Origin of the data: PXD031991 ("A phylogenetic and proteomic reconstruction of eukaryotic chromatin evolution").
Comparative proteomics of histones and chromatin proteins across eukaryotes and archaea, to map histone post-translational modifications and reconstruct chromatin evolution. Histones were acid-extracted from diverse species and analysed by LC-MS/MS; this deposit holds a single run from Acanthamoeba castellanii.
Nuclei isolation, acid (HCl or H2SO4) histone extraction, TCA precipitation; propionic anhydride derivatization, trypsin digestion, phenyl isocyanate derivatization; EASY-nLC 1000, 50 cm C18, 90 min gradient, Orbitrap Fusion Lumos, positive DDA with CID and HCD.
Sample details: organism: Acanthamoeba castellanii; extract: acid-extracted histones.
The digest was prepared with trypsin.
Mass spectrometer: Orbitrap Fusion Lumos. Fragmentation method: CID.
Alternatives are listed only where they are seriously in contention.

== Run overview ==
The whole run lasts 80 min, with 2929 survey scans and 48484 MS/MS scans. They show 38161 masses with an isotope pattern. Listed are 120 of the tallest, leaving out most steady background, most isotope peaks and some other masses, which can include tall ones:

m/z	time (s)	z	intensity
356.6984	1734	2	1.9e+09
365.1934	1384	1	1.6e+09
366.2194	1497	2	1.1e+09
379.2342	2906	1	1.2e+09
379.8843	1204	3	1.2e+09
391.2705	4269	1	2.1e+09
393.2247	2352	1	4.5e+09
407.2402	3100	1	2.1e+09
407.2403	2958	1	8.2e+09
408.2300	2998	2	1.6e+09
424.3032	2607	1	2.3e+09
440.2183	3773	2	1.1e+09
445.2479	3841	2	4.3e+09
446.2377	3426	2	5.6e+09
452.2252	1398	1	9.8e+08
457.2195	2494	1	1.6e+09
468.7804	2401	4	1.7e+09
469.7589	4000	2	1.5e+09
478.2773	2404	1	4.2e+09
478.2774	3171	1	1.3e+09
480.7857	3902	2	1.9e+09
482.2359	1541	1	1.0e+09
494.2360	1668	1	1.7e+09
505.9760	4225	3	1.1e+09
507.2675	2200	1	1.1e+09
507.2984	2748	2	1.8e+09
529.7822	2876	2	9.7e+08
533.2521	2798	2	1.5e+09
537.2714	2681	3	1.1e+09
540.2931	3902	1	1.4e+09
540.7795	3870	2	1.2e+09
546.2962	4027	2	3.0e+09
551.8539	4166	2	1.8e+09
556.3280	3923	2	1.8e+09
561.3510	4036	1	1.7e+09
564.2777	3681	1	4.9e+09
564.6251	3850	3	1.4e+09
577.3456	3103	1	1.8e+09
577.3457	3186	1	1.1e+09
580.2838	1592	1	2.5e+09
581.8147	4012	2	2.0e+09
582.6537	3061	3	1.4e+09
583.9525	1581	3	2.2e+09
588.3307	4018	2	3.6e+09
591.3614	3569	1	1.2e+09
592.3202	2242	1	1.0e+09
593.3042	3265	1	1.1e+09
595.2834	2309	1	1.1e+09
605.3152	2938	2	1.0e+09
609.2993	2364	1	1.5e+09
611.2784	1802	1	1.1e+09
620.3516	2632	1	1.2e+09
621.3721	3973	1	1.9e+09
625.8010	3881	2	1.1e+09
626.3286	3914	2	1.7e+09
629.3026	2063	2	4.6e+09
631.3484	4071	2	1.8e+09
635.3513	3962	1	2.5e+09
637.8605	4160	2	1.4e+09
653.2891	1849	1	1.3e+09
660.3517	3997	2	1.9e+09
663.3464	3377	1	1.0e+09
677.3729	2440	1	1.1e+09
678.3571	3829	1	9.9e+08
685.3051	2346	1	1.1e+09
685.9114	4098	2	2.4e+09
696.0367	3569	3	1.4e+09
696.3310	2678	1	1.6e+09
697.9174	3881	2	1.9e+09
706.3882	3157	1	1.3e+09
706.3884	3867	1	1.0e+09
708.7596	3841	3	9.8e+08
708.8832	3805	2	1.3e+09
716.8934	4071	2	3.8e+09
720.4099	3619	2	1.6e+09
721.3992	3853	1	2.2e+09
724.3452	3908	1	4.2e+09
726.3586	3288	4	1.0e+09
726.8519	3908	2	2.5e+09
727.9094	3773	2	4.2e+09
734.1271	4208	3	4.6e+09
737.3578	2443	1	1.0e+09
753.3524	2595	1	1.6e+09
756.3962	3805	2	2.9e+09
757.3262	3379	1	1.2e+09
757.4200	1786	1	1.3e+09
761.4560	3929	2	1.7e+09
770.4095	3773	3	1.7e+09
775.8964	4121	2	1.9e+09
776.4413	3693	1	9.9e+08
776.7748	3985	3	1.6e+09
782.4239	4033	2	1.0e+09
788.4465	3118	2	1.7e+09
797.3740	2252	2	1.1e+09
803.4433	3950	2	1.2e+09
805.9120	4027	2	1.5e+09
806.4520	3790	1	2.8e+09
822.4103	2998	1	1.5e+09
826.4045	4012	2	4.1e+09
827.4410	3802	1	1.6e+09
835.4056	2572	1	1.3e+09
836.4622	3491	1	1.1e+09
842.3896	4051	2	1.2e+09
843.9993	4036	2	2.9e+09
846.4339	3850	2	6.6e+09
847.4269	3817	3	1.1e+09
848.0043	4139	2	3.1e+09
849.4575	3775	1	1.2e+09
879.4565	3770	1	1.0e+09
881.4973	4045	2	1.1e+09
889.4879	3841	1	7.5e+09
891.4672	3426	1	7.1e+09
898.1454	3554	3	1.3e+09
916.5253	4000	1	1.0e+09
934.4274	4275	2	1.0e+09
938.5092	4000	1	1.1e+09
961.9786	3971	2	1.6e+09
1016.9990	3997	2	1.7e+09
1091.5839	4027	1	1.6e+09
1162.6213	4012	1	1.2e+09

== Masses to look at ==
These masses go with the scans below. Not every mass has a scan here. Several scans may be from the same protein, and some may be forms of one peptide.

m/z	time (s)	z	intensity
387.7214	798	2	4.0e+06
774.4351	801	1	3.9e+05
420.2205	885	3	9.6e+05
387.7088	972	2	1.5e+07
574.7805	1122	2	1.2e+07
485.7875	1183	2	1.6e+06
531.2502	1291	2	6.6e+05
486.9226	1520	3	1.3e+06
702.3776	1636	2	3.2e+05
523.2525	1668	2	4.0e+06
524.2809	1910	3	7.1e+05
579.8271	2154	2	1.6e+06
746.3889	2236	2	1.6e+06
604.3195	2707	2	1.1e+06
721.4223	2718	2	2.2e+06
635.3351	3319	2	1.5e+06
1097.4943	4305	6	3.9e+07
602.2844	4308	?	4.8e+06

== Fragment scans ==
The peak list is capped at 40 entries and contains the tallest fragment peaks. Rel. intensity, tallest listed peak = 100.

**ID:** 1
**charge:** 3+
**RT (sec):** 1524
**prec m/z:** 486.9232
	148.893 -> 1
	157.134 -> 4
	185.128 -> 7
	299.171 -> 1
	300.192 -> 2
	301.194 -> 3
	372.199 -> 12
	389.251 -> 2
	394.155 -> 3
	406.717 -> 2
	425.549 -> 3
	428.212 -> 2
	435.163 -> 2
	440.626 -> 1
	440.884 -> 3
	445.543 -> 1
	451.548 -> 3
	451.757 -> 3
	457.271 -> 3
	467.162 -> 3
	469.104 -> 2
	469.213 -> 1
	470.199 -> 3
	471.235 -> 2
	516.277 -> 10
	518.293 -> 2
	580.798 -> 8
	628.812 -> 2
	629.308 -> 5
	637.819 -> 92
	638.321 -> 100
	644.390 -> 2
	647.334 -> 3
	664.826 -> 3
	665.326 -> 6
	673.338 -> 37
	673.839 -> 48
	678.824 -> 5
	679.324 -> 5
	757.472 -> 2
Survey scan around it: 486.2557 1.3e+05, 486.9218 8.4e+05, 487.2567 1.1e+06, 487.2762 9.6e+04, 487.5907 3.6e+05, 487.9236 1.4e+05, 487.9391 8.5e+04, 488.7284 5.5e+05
Proposed peptides: {"IANEERVEETLR": 0.99}
Source protein: Uncharacterized protein (NVIE_016590, A0A060HRZ0, Nitrososphaera viennensis)
Peak identities: 389.251: y3; 518.293: y4; 647.334: y5; 451.757: y7 2+; 516.277: y8 2+; 580.798: y9 2+; 637.819: y10 2+; 425.549: y10 3+; 673.338: y11 2+; 185.128: b2; 299.171: b3; 428.212: b4; 406.717: b7 2+; 471.235: b8 2+; 628.812: y10-H2O 2+; 629.308: y10-NH3 2+; 664.826: y11-NH3 2+; 157.134: a2; 638.321: y10 2+ isotope; 673.839: y11 2+ isotope

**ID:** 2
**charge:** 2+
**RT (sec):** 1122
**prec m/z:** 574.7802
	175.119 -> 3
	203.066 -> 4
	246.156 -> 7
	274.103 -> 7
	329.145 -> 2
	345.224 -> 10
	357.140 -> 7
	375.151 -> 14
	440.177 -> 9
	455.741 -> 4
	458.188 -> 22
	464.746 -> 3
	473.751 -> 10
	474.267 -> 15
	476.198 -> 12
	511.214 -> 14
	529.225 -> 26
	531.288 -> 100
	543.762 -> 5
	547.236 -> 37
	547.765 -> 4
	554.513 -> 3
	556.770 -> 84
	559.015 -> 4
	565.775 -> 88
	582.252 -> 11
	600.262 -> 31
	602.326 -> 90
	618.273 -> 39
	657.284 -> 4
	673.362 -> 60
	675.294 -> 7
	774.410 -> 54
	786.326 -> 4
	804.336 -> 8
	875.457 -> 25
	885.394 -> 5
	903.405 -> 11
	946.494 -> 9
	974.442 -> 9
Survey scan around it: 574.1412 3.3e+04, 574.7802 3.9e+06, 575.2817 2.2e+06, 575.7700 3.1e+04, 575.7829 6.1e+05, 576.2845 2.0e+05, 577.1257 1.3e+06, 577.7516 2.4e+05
Proposed peptides: {"SDATTAAGEVAR": 0.99}
Source protein: Uncharacterized protein (NVIE_016590, A0A060HRZ0, Nitrososphaera viennensis)
Peak identities: 175.119: y1; 246.156: y2; 345.224: y3; 474.267: y4; 531.288: y5; 602.326: y6; 673.362: y7; 774.410: y8; 875.457: y9; 946.494: y10; 473.751: y10 2+; 203.066: b2; 274.103: b3; 375.151: b4; 476.198: b5; 547.236: b6; 618.273: b7; 675.294: b8; 804.336: b9; 903.405: b10; 974.442: b11; 464.746: y10-H2O 2+; 357.140: b4-H2O; 458.188: b5-H2O; 529.225: b6-H2O; 600.262: b7-H2O; 657.284: b8-H2O; 786.326: b9-H2O; 885.394: b10-H2O; 565.775: p-H2O 2+; 329.145: internal AAGE

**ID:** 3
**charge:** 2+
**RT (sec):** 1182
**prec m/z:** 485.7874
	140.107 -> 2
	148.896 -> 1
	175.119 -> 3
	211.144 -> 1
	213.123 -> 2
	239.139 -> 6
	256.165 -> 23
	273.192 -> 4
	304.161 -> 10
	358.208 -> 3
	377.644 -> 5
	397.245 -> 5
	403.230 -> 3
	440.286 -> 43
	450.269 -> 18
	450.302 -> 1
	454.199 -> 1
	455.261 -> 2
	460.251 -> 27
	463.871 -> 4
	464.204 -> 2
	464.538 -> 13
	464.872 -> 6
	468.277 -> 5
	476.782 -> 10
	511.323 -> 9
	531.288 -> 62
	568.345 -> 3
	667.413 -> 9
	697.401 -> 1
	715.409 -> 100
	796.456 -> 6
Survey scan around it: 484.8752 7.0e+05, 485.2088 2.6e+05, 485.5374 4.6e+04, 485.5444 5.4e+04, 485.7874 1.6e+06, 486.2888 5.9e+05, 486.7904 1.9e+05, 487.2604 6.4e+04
Proposed peptides: {"AK[Propionyl]K[Propionyl]AGVER": 0.90}
Source protein: Large ribosomal subunit protein uL1 (rpl1p, A0A060HL59, Nitrososphaera viennensis)
Peak identities: 175.119: y1; 304.161: y2; 403.230: y3; 460.251: y4; 531.288: y5; 715.409: y6; 358.208: y6 2+; 450.269: y7 2+; 256.165: b2; 440.286: b3; 511.323: b4; 568.345: b5; 667.413: b6; 796.456: b7; 697.401: y6-H2O; 239.139: b2-NH3; 476.782: p-H2O 2+

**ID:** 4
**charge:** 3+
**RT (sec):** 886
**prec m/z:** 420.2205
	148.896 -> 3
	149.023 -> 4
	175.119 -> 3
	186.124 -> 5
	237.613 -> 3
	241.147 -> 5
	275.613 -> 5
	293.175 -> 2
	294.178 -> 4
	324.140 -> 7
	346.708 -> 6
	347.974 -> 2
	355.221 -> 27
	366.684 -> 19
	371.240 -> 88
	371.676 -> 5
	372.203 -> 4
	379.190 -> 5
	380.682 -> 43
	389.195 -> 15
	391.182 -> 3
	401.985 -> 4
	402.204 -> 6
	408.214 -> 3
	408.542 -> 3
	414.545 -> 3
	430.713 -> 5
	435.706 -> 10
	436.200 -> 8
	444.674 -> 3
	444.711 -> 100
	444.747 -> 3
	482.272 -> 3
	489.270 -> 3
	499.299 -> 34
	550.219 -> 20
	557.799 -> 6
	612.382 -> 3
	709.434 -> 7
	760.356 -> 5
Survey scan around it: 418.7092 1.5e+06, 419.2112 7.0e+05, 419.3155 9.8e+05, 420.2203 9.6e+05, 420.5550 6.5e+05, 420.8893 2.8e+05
Proposed peptides: {"GSHHMPLQPVR": 0.99}
Source protein: Fructose-1,6-bisphosphate aldolase/phosphatase (fbp, A0A060HR72, Nitrososphaera viennensis)
Peak identities: 175.119: y1; 371.240: y3; 186.124: y3 2+; 499.299: y4; 612.382: y5; 709.434: y6; 355.221: y6 2+; 489.270: y8 2+; 557.799: y9 2+; 372.203: y9 3+; 550.219: b5; 275.613: b5 2+; 324.140: b6 2+; 760.356: b7; 380.682: b7 2+; 444.711: b8 2+; 482.272: y4-NH3; 346.708: y6-NH3 2+; 371.676: b7-H2O 2+; 435.706: b8-H2O 2+; 436.200: b8-NH3 2+; 414.545: p-NH3 3+

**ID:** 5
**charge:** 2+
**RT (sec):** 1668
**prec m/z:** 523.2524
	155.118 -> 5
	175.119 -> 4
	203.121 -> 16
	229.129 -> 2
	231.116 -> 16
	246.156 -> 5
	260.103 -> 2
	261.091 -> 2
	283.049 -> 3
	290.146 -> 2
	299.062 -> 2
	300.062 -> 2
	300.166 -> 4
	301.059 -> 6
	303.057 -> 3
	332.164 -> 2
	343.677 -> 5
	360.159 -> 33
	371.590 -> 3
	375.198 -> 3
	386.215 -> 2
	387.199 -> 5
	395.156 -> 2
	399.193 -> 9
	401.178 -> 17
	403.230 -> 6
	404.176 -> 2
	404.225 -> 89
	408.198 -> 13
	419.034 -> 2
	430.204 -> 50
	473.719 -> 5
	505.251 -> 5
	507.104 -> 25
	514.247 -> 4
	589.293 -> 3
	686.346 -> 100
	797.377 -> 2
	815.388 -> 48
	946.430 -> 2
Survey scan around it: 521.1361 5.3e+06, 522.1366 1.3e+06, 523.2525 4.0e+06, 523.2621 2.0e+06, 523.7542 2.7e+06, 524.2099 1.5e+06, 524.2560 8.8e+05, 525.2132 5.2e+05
Proposed peptides: {"VMEPGELDR": 0.99}
Source protein: Large ribosomal subunit protein uL1 (rpl1p, A0A060HL59, Nitrososphaera viennensis)
Peak identities: 175.119: y1; 290.146: y2; 403.230: y3; 589.293: y5; 686.346: y6; 343.677: y6 2+; 815.388: y7; 408.198: y7 2+; 946.430: y8; 473.719: y8 2+; 231.116: b2; 360.159: b3; 797.377: y7-H2O; 399.193: y7-H2O 2+; 203.121: a2; 332.164: a3; 514.247: p-H2O 2+; 261.091: internal ME

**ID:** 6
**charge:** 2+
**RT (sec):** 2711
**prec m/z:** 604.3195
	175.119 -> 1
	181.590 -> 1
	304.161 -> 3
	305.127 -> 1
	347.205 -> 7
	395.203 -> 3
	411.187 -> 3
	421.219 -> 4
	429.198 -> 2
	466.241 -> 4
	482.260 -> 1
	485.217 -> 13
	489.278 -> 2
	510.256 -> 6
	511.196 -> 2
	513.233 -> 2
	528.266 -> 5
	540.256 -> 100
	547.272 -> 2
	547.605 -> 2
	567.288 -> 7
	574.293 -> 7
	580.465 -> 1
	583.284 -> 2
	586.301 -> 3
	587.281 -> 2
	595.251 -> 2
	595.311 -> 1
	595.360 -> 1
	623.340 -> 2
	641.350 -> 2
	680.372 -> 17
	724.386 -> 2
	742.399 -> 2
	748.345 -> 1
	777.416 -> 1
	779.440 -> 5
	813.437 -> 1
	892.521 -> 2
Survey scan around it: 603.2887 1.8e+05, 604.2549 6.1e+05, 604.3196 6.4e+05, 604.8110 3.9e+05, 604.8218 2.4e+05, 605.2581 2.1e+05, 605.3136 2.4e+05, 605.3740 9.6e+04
Proposed peptides: {"EGELVLTAYGR": 0.99}
Source protein: Putative transcriptional regulator, ArsR family (NVIE_029230, A0A060HUV1, Nitrososphaera viennensis)
Peak identities: 175.119: y1; 395.203: y3; 466.241: y4; 567.288: y5; 680.372: y6; 779.440: y7; 892.521: y8; 429.198: b4; 528.266: b5; 641.350: b6; 742.399: b7; 813.437: b8; 411.187: b4-H2O; 510.256: b5-H2O; 623.340: b6-H2O; 724.386: b7-H2O; 595.311: p-H2O 2+

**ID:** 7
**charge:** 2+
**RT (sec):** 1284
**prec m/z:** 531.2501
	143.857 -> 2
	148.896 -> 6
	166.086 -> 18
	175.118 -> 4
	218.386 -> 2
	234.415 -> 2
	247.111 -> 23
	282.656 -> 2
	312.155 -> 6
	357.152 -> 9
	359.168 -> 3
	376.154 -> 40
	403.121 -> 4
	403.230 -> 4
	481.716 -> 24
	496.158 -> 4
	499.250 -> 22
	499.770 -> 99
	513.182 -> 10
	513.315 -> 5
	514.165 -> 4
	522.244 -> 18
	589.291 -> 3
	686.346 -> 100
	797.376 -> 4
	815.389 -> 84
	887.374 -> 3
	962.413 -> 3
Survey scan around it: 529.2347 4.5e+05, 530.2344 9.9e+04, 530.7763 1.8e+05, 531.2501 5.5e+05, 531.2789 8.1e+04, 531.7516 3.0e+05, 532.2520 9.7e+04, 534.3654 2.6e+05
Relative to scan 5, this peptide measures about 16.00 Da heavier. The peaks in common include that scan's y1, y3, y5, y6 and y7. Shifted by that mass, divided by the ion's charge: scan 5's b2 to 247.111, b3 to 376.154, y8 2+ to 481.716.
Proposed peptides: {"VM[Oxidation]EPGELDR": 0.99}
Source protein: Large ribosomal subunit protein uL1 (rpl1p, A0A060HL59, Nitrososphaera viennensis)
Peak identities: 175.118: y1; 403.230: y3; 589.291: y5; 686.346: y6; 815.389: y7; 481.716: y8 2+; 247.111: b2; 376.154: b3; 887.374: b8; 797.376: y7-H2O; 312.155: b3-CH4SO; 499.250: p-CH4SO 2+; 522.244: p-H2O 2+

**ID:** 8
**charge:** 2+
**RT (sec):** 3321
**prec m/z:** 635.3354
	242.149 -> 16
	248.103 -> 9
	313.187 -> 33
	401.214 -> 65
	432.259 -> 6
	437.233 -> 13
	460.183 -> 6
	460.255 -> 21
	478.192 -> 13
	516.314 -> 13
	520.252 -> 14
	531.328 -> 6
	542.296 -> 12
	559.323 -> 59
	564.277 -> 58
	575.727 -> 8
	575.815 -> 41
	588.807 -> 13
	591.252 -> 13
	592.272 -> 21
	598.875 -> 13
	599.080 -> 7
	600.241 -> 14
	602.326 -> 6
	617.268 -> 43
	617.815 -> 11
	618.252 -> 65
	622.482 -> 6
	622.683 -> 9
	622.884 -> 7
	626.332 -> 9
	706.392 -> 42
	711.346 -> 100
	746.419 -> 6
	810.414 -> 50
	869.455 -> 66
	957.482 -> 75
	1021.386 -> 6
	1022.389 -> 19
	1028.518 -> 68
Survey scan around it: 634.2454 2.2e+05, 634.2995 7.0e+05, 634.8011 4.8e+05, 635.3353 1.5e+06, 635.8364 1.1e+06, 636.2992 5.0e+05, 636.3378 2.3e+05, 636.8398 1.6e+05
Proposed peptides: {"GK[Propionyl]AFVFYPER": 0.75, "something else": 0.25}
Source protein: 4Fe-4S ferredoxin iron-sulfur binding domain protein (NVIE_020610, A0A060HLF0, Nitrososphaera viennensis), if the peptide is right
Peak identities: 401.214: y3; 564.277: y4; 711.346: y5; 810.414: y6; 957.482: y7; 1028.518: y8; 242.149: b2; 313.187: b3; 460.255: b4; 559.323: b5; 706.392: b6; 869.455: b7; 542.296: b5-NH3; 432.259: a4; 531.328: a5; 626.332: p-H2O 2+

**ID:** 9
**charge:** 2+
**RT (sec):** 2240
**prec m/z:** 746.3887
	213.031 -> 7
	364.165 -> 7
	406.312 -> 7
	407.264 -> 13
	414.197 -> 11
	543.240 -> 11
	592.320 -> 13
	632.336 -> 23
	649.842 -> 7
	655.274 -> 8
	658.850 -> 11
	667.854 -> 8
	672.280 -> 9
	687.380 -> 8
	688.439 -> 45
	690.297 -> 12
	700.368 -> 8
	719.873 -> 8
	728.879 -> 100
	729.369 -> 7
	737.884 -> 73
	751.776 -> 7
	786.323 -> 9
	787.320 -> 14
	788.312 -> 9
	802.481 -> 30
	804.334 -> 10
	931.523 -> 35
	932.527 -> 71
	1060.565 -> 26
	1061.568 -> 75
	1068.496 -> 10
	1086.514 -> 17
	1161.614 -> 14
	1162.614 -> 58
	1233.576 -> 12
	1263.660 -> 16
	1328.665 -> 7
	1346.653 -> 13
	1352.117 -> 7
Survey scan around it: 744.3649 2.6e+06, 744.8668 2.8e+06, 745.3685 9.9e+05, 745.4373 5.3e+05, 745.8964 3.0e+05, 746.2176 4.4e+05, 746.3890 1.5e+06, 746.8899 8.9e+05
Proposed peptides: {"TGATTEENPK[Propionyl]FLK": 0.90}
Source protein: Elongation factor 1-alpha (ef1a, A0A060HQ54, Nitrososphaera viennensis)
Peak identities: 407.264: y3; 688.439: y5; 802.481: y6; 931.523: y7; 1060.565: y8; 1161.614: y9; 690.297: b7; 804.334: b8; 414.197: b5-H2O; 543.240: b6-H2O; 672.280: b7-H2O; 786.323: b8-H2O

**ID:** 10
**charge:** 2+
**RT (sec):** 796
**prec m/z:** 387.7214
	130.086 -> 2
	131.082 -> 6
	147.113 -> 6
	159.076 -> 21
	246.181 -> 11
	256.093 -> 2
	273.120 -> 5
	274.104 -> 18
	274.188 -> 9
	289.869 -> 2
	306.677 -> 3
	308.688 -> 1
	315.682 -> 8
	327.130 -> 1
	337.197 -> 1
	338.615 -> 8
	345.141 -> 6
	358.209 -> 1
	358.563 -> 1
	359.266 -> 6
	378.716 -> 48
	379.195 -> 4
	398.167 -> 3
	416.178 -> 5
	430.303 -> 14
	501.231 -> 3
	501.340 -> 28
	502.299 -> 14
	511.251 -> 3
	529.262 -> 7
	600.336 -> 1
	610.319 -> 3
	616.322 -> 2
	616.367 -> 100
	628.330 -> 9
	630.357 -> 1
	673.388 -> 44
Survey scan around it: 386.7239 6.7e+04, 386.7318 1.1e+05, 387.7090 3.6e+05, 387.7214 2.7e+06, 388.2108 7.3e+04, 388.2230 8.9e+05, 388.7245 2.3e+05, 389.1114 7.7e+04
Proposed peptides: {"TGDAAIVK": 0.99}
Source protein: Elongation factor 1-alpha (ef1a, A0A060HQ54, Nitrososphaera viennensis)
Peak identities: 147.113: y1; 246.181: y2; 359.266: y3; 430.303: y4; 501.340: y5; 616.367: y6; 308.688: y6 2+; 673.388: y7; 337.197: y7 2+; 159.076: b2; 274.104: b3; 345.141: b4; 416.178: b5; 529.262: b6; 628.330: b7; 130.086: y1-NH3; 256.093: b3-H2O; 327.130: b4-H2O; 398.167: b5-H2O; 511.251: b6-H2O; 610.319: b7-H2O; 131.082: a2; 600.336: a7; 378.716: p-H2O 2+

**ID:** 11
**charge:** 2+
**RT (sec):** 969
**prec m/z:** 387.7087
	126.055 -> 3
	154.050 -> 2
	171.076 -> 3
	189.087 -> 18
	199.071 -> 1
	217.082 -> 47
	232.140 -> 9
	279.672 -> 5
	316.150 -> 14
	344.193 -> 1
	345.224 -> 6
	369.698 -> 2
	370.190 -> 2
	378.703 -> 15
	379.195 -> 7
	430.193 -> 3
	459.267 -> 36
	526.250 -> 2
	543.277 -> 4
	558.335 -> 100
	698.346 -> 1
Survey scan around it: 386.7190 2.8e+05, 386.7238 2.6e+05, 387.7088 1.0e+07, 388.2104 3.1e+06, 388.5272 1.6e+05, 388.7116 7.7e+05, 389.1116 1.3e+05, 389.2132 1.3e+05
Proposed peptides: {"SEVNLGR": 0.75, "something else": 0.25}
Source protein: 50S ribosomal protein L18e (rpl18e, A0A060HBP6, Nitrososphaera viennensis), if the peptide is right
Peak identities: 232.140: y2; 345.224: y3; 459.267: y4; 558.335: y5; 279.672: y5 2+; 344.193: y6 2+; 217.082: b2; 316.150: b3; 430.193: b4; 543.277: b5; 199.071: b2-H2O; 526.250: b5-NH3; 189.087: a2; 378.703: p-H2O 2+; 379.195: p-NH3 2+

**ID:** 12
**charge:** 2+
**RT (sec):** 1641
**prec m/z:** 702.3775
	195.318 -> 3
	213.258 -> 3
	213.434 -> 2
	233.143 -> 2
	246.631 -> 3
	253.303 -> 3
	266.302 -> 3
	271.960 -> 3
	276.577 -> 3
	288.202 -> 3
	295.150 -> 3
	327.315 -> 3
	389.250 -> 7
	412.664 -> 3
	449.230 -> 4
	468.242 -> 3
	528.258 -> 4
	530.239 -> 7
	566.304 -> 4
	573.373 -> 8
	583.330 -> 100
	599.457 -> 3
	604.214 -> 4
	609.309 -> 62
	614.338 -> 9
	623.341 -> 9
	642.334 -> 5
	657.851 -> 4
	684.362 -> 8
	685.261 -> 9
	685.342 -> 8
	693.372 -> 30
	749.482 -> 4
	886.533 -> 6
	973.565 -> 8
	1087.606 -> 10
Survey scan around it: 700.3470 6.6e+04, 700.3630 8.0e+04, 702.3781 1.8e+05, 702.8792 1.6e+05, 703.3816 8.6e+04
Proposed peptides: {"ASGTNSK[Propionyl]EK[Propionyl]TLR": 0.85, "something else": 0.15}
Source protein: SMC-Scp complex subunit ScpB (NVIE_006990, A0A060HP20, Nitrososphaera viennensis)
Peak identities: 288.202: y2; 389.250: y3; 573.373: y4; 886.533: y6; 973.565: y7; 1087.606: y8; 623.341: y10 2+; 614.338: y10-H2O 2+; 657.851: y11-H2O 2+; 693.372: p-H2O 2+

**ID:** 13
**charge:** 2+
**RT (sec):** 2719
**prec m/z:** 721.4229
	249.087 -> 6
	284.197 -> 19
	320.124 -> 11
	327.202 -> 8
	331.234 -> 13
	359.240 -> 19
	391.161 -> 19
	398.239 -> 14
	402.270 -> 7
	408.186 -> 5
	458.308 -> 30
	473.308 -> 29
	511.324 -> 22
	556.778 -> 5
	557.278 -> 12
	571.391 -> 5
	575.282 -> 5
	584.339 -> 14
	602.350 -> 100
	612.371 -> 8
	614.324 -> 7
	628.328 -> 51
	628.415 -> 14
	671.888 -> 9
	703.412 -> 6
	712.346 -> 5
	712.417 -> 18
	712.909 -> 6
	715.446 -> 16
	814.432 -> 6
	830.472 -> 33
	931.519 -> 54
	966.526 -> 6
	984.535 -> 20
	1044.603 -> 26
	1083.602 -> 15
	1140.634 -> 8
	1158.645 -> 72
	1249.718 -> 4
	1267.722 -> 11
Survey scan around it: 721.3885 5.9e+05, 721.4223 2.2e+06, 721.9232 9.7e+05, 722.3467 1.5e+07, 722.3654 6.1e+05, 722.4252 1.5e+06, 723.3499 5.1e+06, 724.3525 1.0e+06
Proposed peptides: {"VK[Propionyl]NLTDSGIVK[Propionyl]R": 0.90}
Source protein: Putative transcriptional regulator, AsnC family (NVIE_016470, A0A060HH57, Nitrososphaera viennensis)
Peak identities: 359.240: y2; 458.308: y3; 571.391: y4; 628.415: y5; 715.446: y6; 830.472: y7; 931.519: y8; 1044.603: y9; 1158.645: y10; 671.888: y11 2+; 284.197: b2; 398.239: b3; 511.324: b4; 612.371: b5; 814.432: b7; 984.535: b9; 1083.602: b10; 1267.722: b11; 1140.634: y10-H2O; 966.526: b9-H2O; 1249.718: b11-H2O; 712.417: p-H2O 2+; 712.909: p-NH3 2+

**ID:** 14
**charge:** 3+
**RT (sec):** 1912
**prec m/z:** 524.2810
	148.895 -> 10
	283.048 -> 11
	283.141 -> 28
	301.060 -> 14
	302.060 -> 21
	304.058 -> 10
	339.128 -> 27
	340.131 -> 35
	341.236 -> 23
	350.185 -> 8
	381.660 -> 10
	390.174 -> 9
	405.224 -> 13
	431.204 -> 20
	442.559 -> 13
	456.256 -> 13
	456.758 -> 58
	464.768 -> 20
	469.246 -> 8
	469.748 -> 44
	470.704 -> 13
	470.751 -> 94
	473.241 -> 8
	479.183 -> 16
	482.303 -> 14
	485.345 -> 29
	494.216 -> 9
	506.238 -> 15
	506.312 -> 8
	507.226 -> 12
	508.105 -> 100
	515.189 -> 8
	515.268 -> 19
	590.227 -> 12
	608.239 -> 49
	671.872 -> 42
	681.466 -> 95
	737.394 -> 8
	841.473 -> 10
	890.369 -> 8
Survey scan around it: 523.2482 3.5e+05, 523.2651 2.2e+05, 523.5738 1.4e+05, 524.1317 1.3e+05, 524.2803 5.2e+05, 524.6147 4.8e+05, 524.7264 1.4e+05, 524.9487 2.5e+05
Proposed peptides: {"PMDYTPGQPVPLKK": 0.90}
Source protein: 4Fe-4S ferredoxin iron-sulfur binding domain protein (NVIE_020610, A0A060HLF0, Nitrososphaera viennensis)
Peak identities: 485.345: y4; 681.466: y6; 341.236: y6 2+; 482.303: y9 2+; 671.872: y12 2+; 737.394: y13 2+; 608.239: b5; 890.369: b8; 590.227: b5-H2O; 283.141: internal PGQ

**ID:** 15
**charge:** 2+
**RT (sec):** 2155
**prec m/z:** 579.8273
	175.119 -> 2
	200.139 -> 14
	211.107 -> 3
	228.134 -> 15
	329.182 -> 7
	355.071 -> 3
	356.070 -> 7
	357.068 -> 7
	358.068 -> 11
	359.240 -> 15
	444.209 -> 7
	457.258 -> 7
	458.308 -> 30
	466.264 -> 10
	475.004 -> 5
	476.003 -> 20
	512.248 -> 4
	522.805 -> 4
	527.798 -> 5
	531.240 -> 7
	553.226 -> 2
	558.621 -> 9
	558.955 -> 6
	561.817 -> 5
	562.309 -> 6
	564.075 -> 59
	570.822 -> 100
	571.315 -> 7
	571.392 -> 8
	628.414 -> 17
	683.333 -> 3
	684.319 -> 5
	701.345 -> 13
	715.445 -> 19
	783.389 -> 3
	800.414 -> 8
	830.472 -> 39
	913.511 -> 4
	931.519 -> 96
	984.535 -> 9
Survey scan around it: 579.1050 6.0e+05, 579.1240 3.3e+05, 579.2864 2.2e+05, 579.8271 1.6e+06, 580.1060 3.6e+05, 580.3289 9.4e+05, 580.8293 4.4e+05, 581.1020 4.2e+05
Compared with scan 13, the neutral mass is about 283.19 Da lighter. Recurring here: that scan's y2, y3, y4, y5, y6, y7 and y8. Shifted by that mass: that scan's b4 to 228.134 (b2 here), b5 to 329.182 (b3 here), b7 to 531.240 (b5 here), b9 to 701.345 (b7 here), b10 to 800.414 (b8 here).
Proposed peptides: {"NLTDSGIVK[Propionyl]R": 0.90}
Source protein: Putative transcriptional regulator, AsnC family (NVIE_016470, A0A060HH57, Nitrososphaera viennensis)
Peak identities: 175.119: y1; 359.240: y2; 458.308: y3; 571.392: y4; 628.414: y5; 715.445: y6; 830.472: y7; 931.519: y8; 466.264: y8 2+; 522.805: y9 2+; 228.134: b2; 329.182: b3; 444.209: b4; 531.240: b5; 701.345: b7; 800.414: b8; 984.535: b9; 913.511: y8-H2O; 457.258: y8-H2O 2+; 211.107: b2-NH3; 683.333: b7-H2O; 684.319: b7-NH3; 783.389: b8-NH3; 200.139: a2; 570.822: p-H2O 2+; 571.315: p-NH3 2+

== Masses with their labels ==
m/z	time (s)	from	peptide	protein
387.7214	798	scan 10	TGDAAIVK	ef1a
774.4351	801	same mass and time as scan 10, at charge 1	TGDAAIVK	ef1a
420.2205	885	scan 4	GSHHMPLQPVR	fbp
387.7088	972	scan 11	SEVNLGR (uncertain)	rpl18e, if the peptide is right
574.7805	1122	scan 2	SDATTAAGEVAR	Uncharacterized protein (A0A060HRZ0)
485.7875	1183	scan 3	AK[Propionyl]K[Propionyl]AGVER	rpl1p
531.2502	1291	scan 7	VM[Oxidation]EPGELDR	rpl1p
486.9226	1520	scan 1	IANEERVEETLR	Uncharacterized protein (A0A060HRZ0)
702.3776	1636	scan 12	ASGTNSK[Propionyl]EK[Propionyl]TLR	SMC-Scp complex subunit ScpB (A0A060HP20)
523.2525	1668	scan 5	VMEPGELDR	rpl1p
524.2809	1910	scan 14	PMDYTPGQPVPLKK	4Fe-4S ferredoxin iron-sulfur binding domain protein (A0A060HLF0)
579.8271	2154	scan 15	NLTDSGIVK[Propionyl]R	Putative transcriptional regulator, AsnC family (A0A060HH57)
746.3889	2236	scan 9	TGATTEENPK[Propionyl]FLK	ef1a
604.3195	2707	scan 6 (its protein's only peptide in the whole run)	EGELVLTAYGR	Putative transcriptional regulator, ArsR family (A0A060HUV1) (rests on one peptide)
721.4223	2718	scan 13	VK[Propionyl]NLTDSGIVK[Propionyl]R	Putative transcriptional regulator, AsnC family (A0A060HH57)
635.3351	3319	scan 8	GK[Propionyl]AFVFYPER (uncertain)	4Fe-4S ferredoxin iron-sulfur binding domain protein (A0A060HLF0), if the peptide is right
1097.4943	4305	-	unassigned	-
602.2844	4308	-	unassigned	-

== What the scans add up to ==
- Scans 1 and 2: 2 peptides of Uncharacterized protein (NVIE_016590, A0A060HRZ0, Nitrososphaera viennensis). These scans cover residues 13-24 and 54-65 of its 182 residues.
- Scans 3, 5 and 7: 2 peptides of Large ribosomal subunit protein uL1 (rpl1p, A0A060HL59, Nitrososphaera viennensis). These scans cover residues 83-99 of its 236 residues.
- Scans 9 and 10: 2 peptides of Elongation factor 1-alpha (ef1a, A0A060HQ54, Nitrososphaera viennensis). These scans cover residues 370-390 of its 437 residues.
- Scans 13 and 15: 2 peptides of Putative transcriptional regulator, AsnC family (NVIE_016470, A0A060HH57, Nitrososphaera viennensis). These scans cover residues 54-65 of its 153 residues.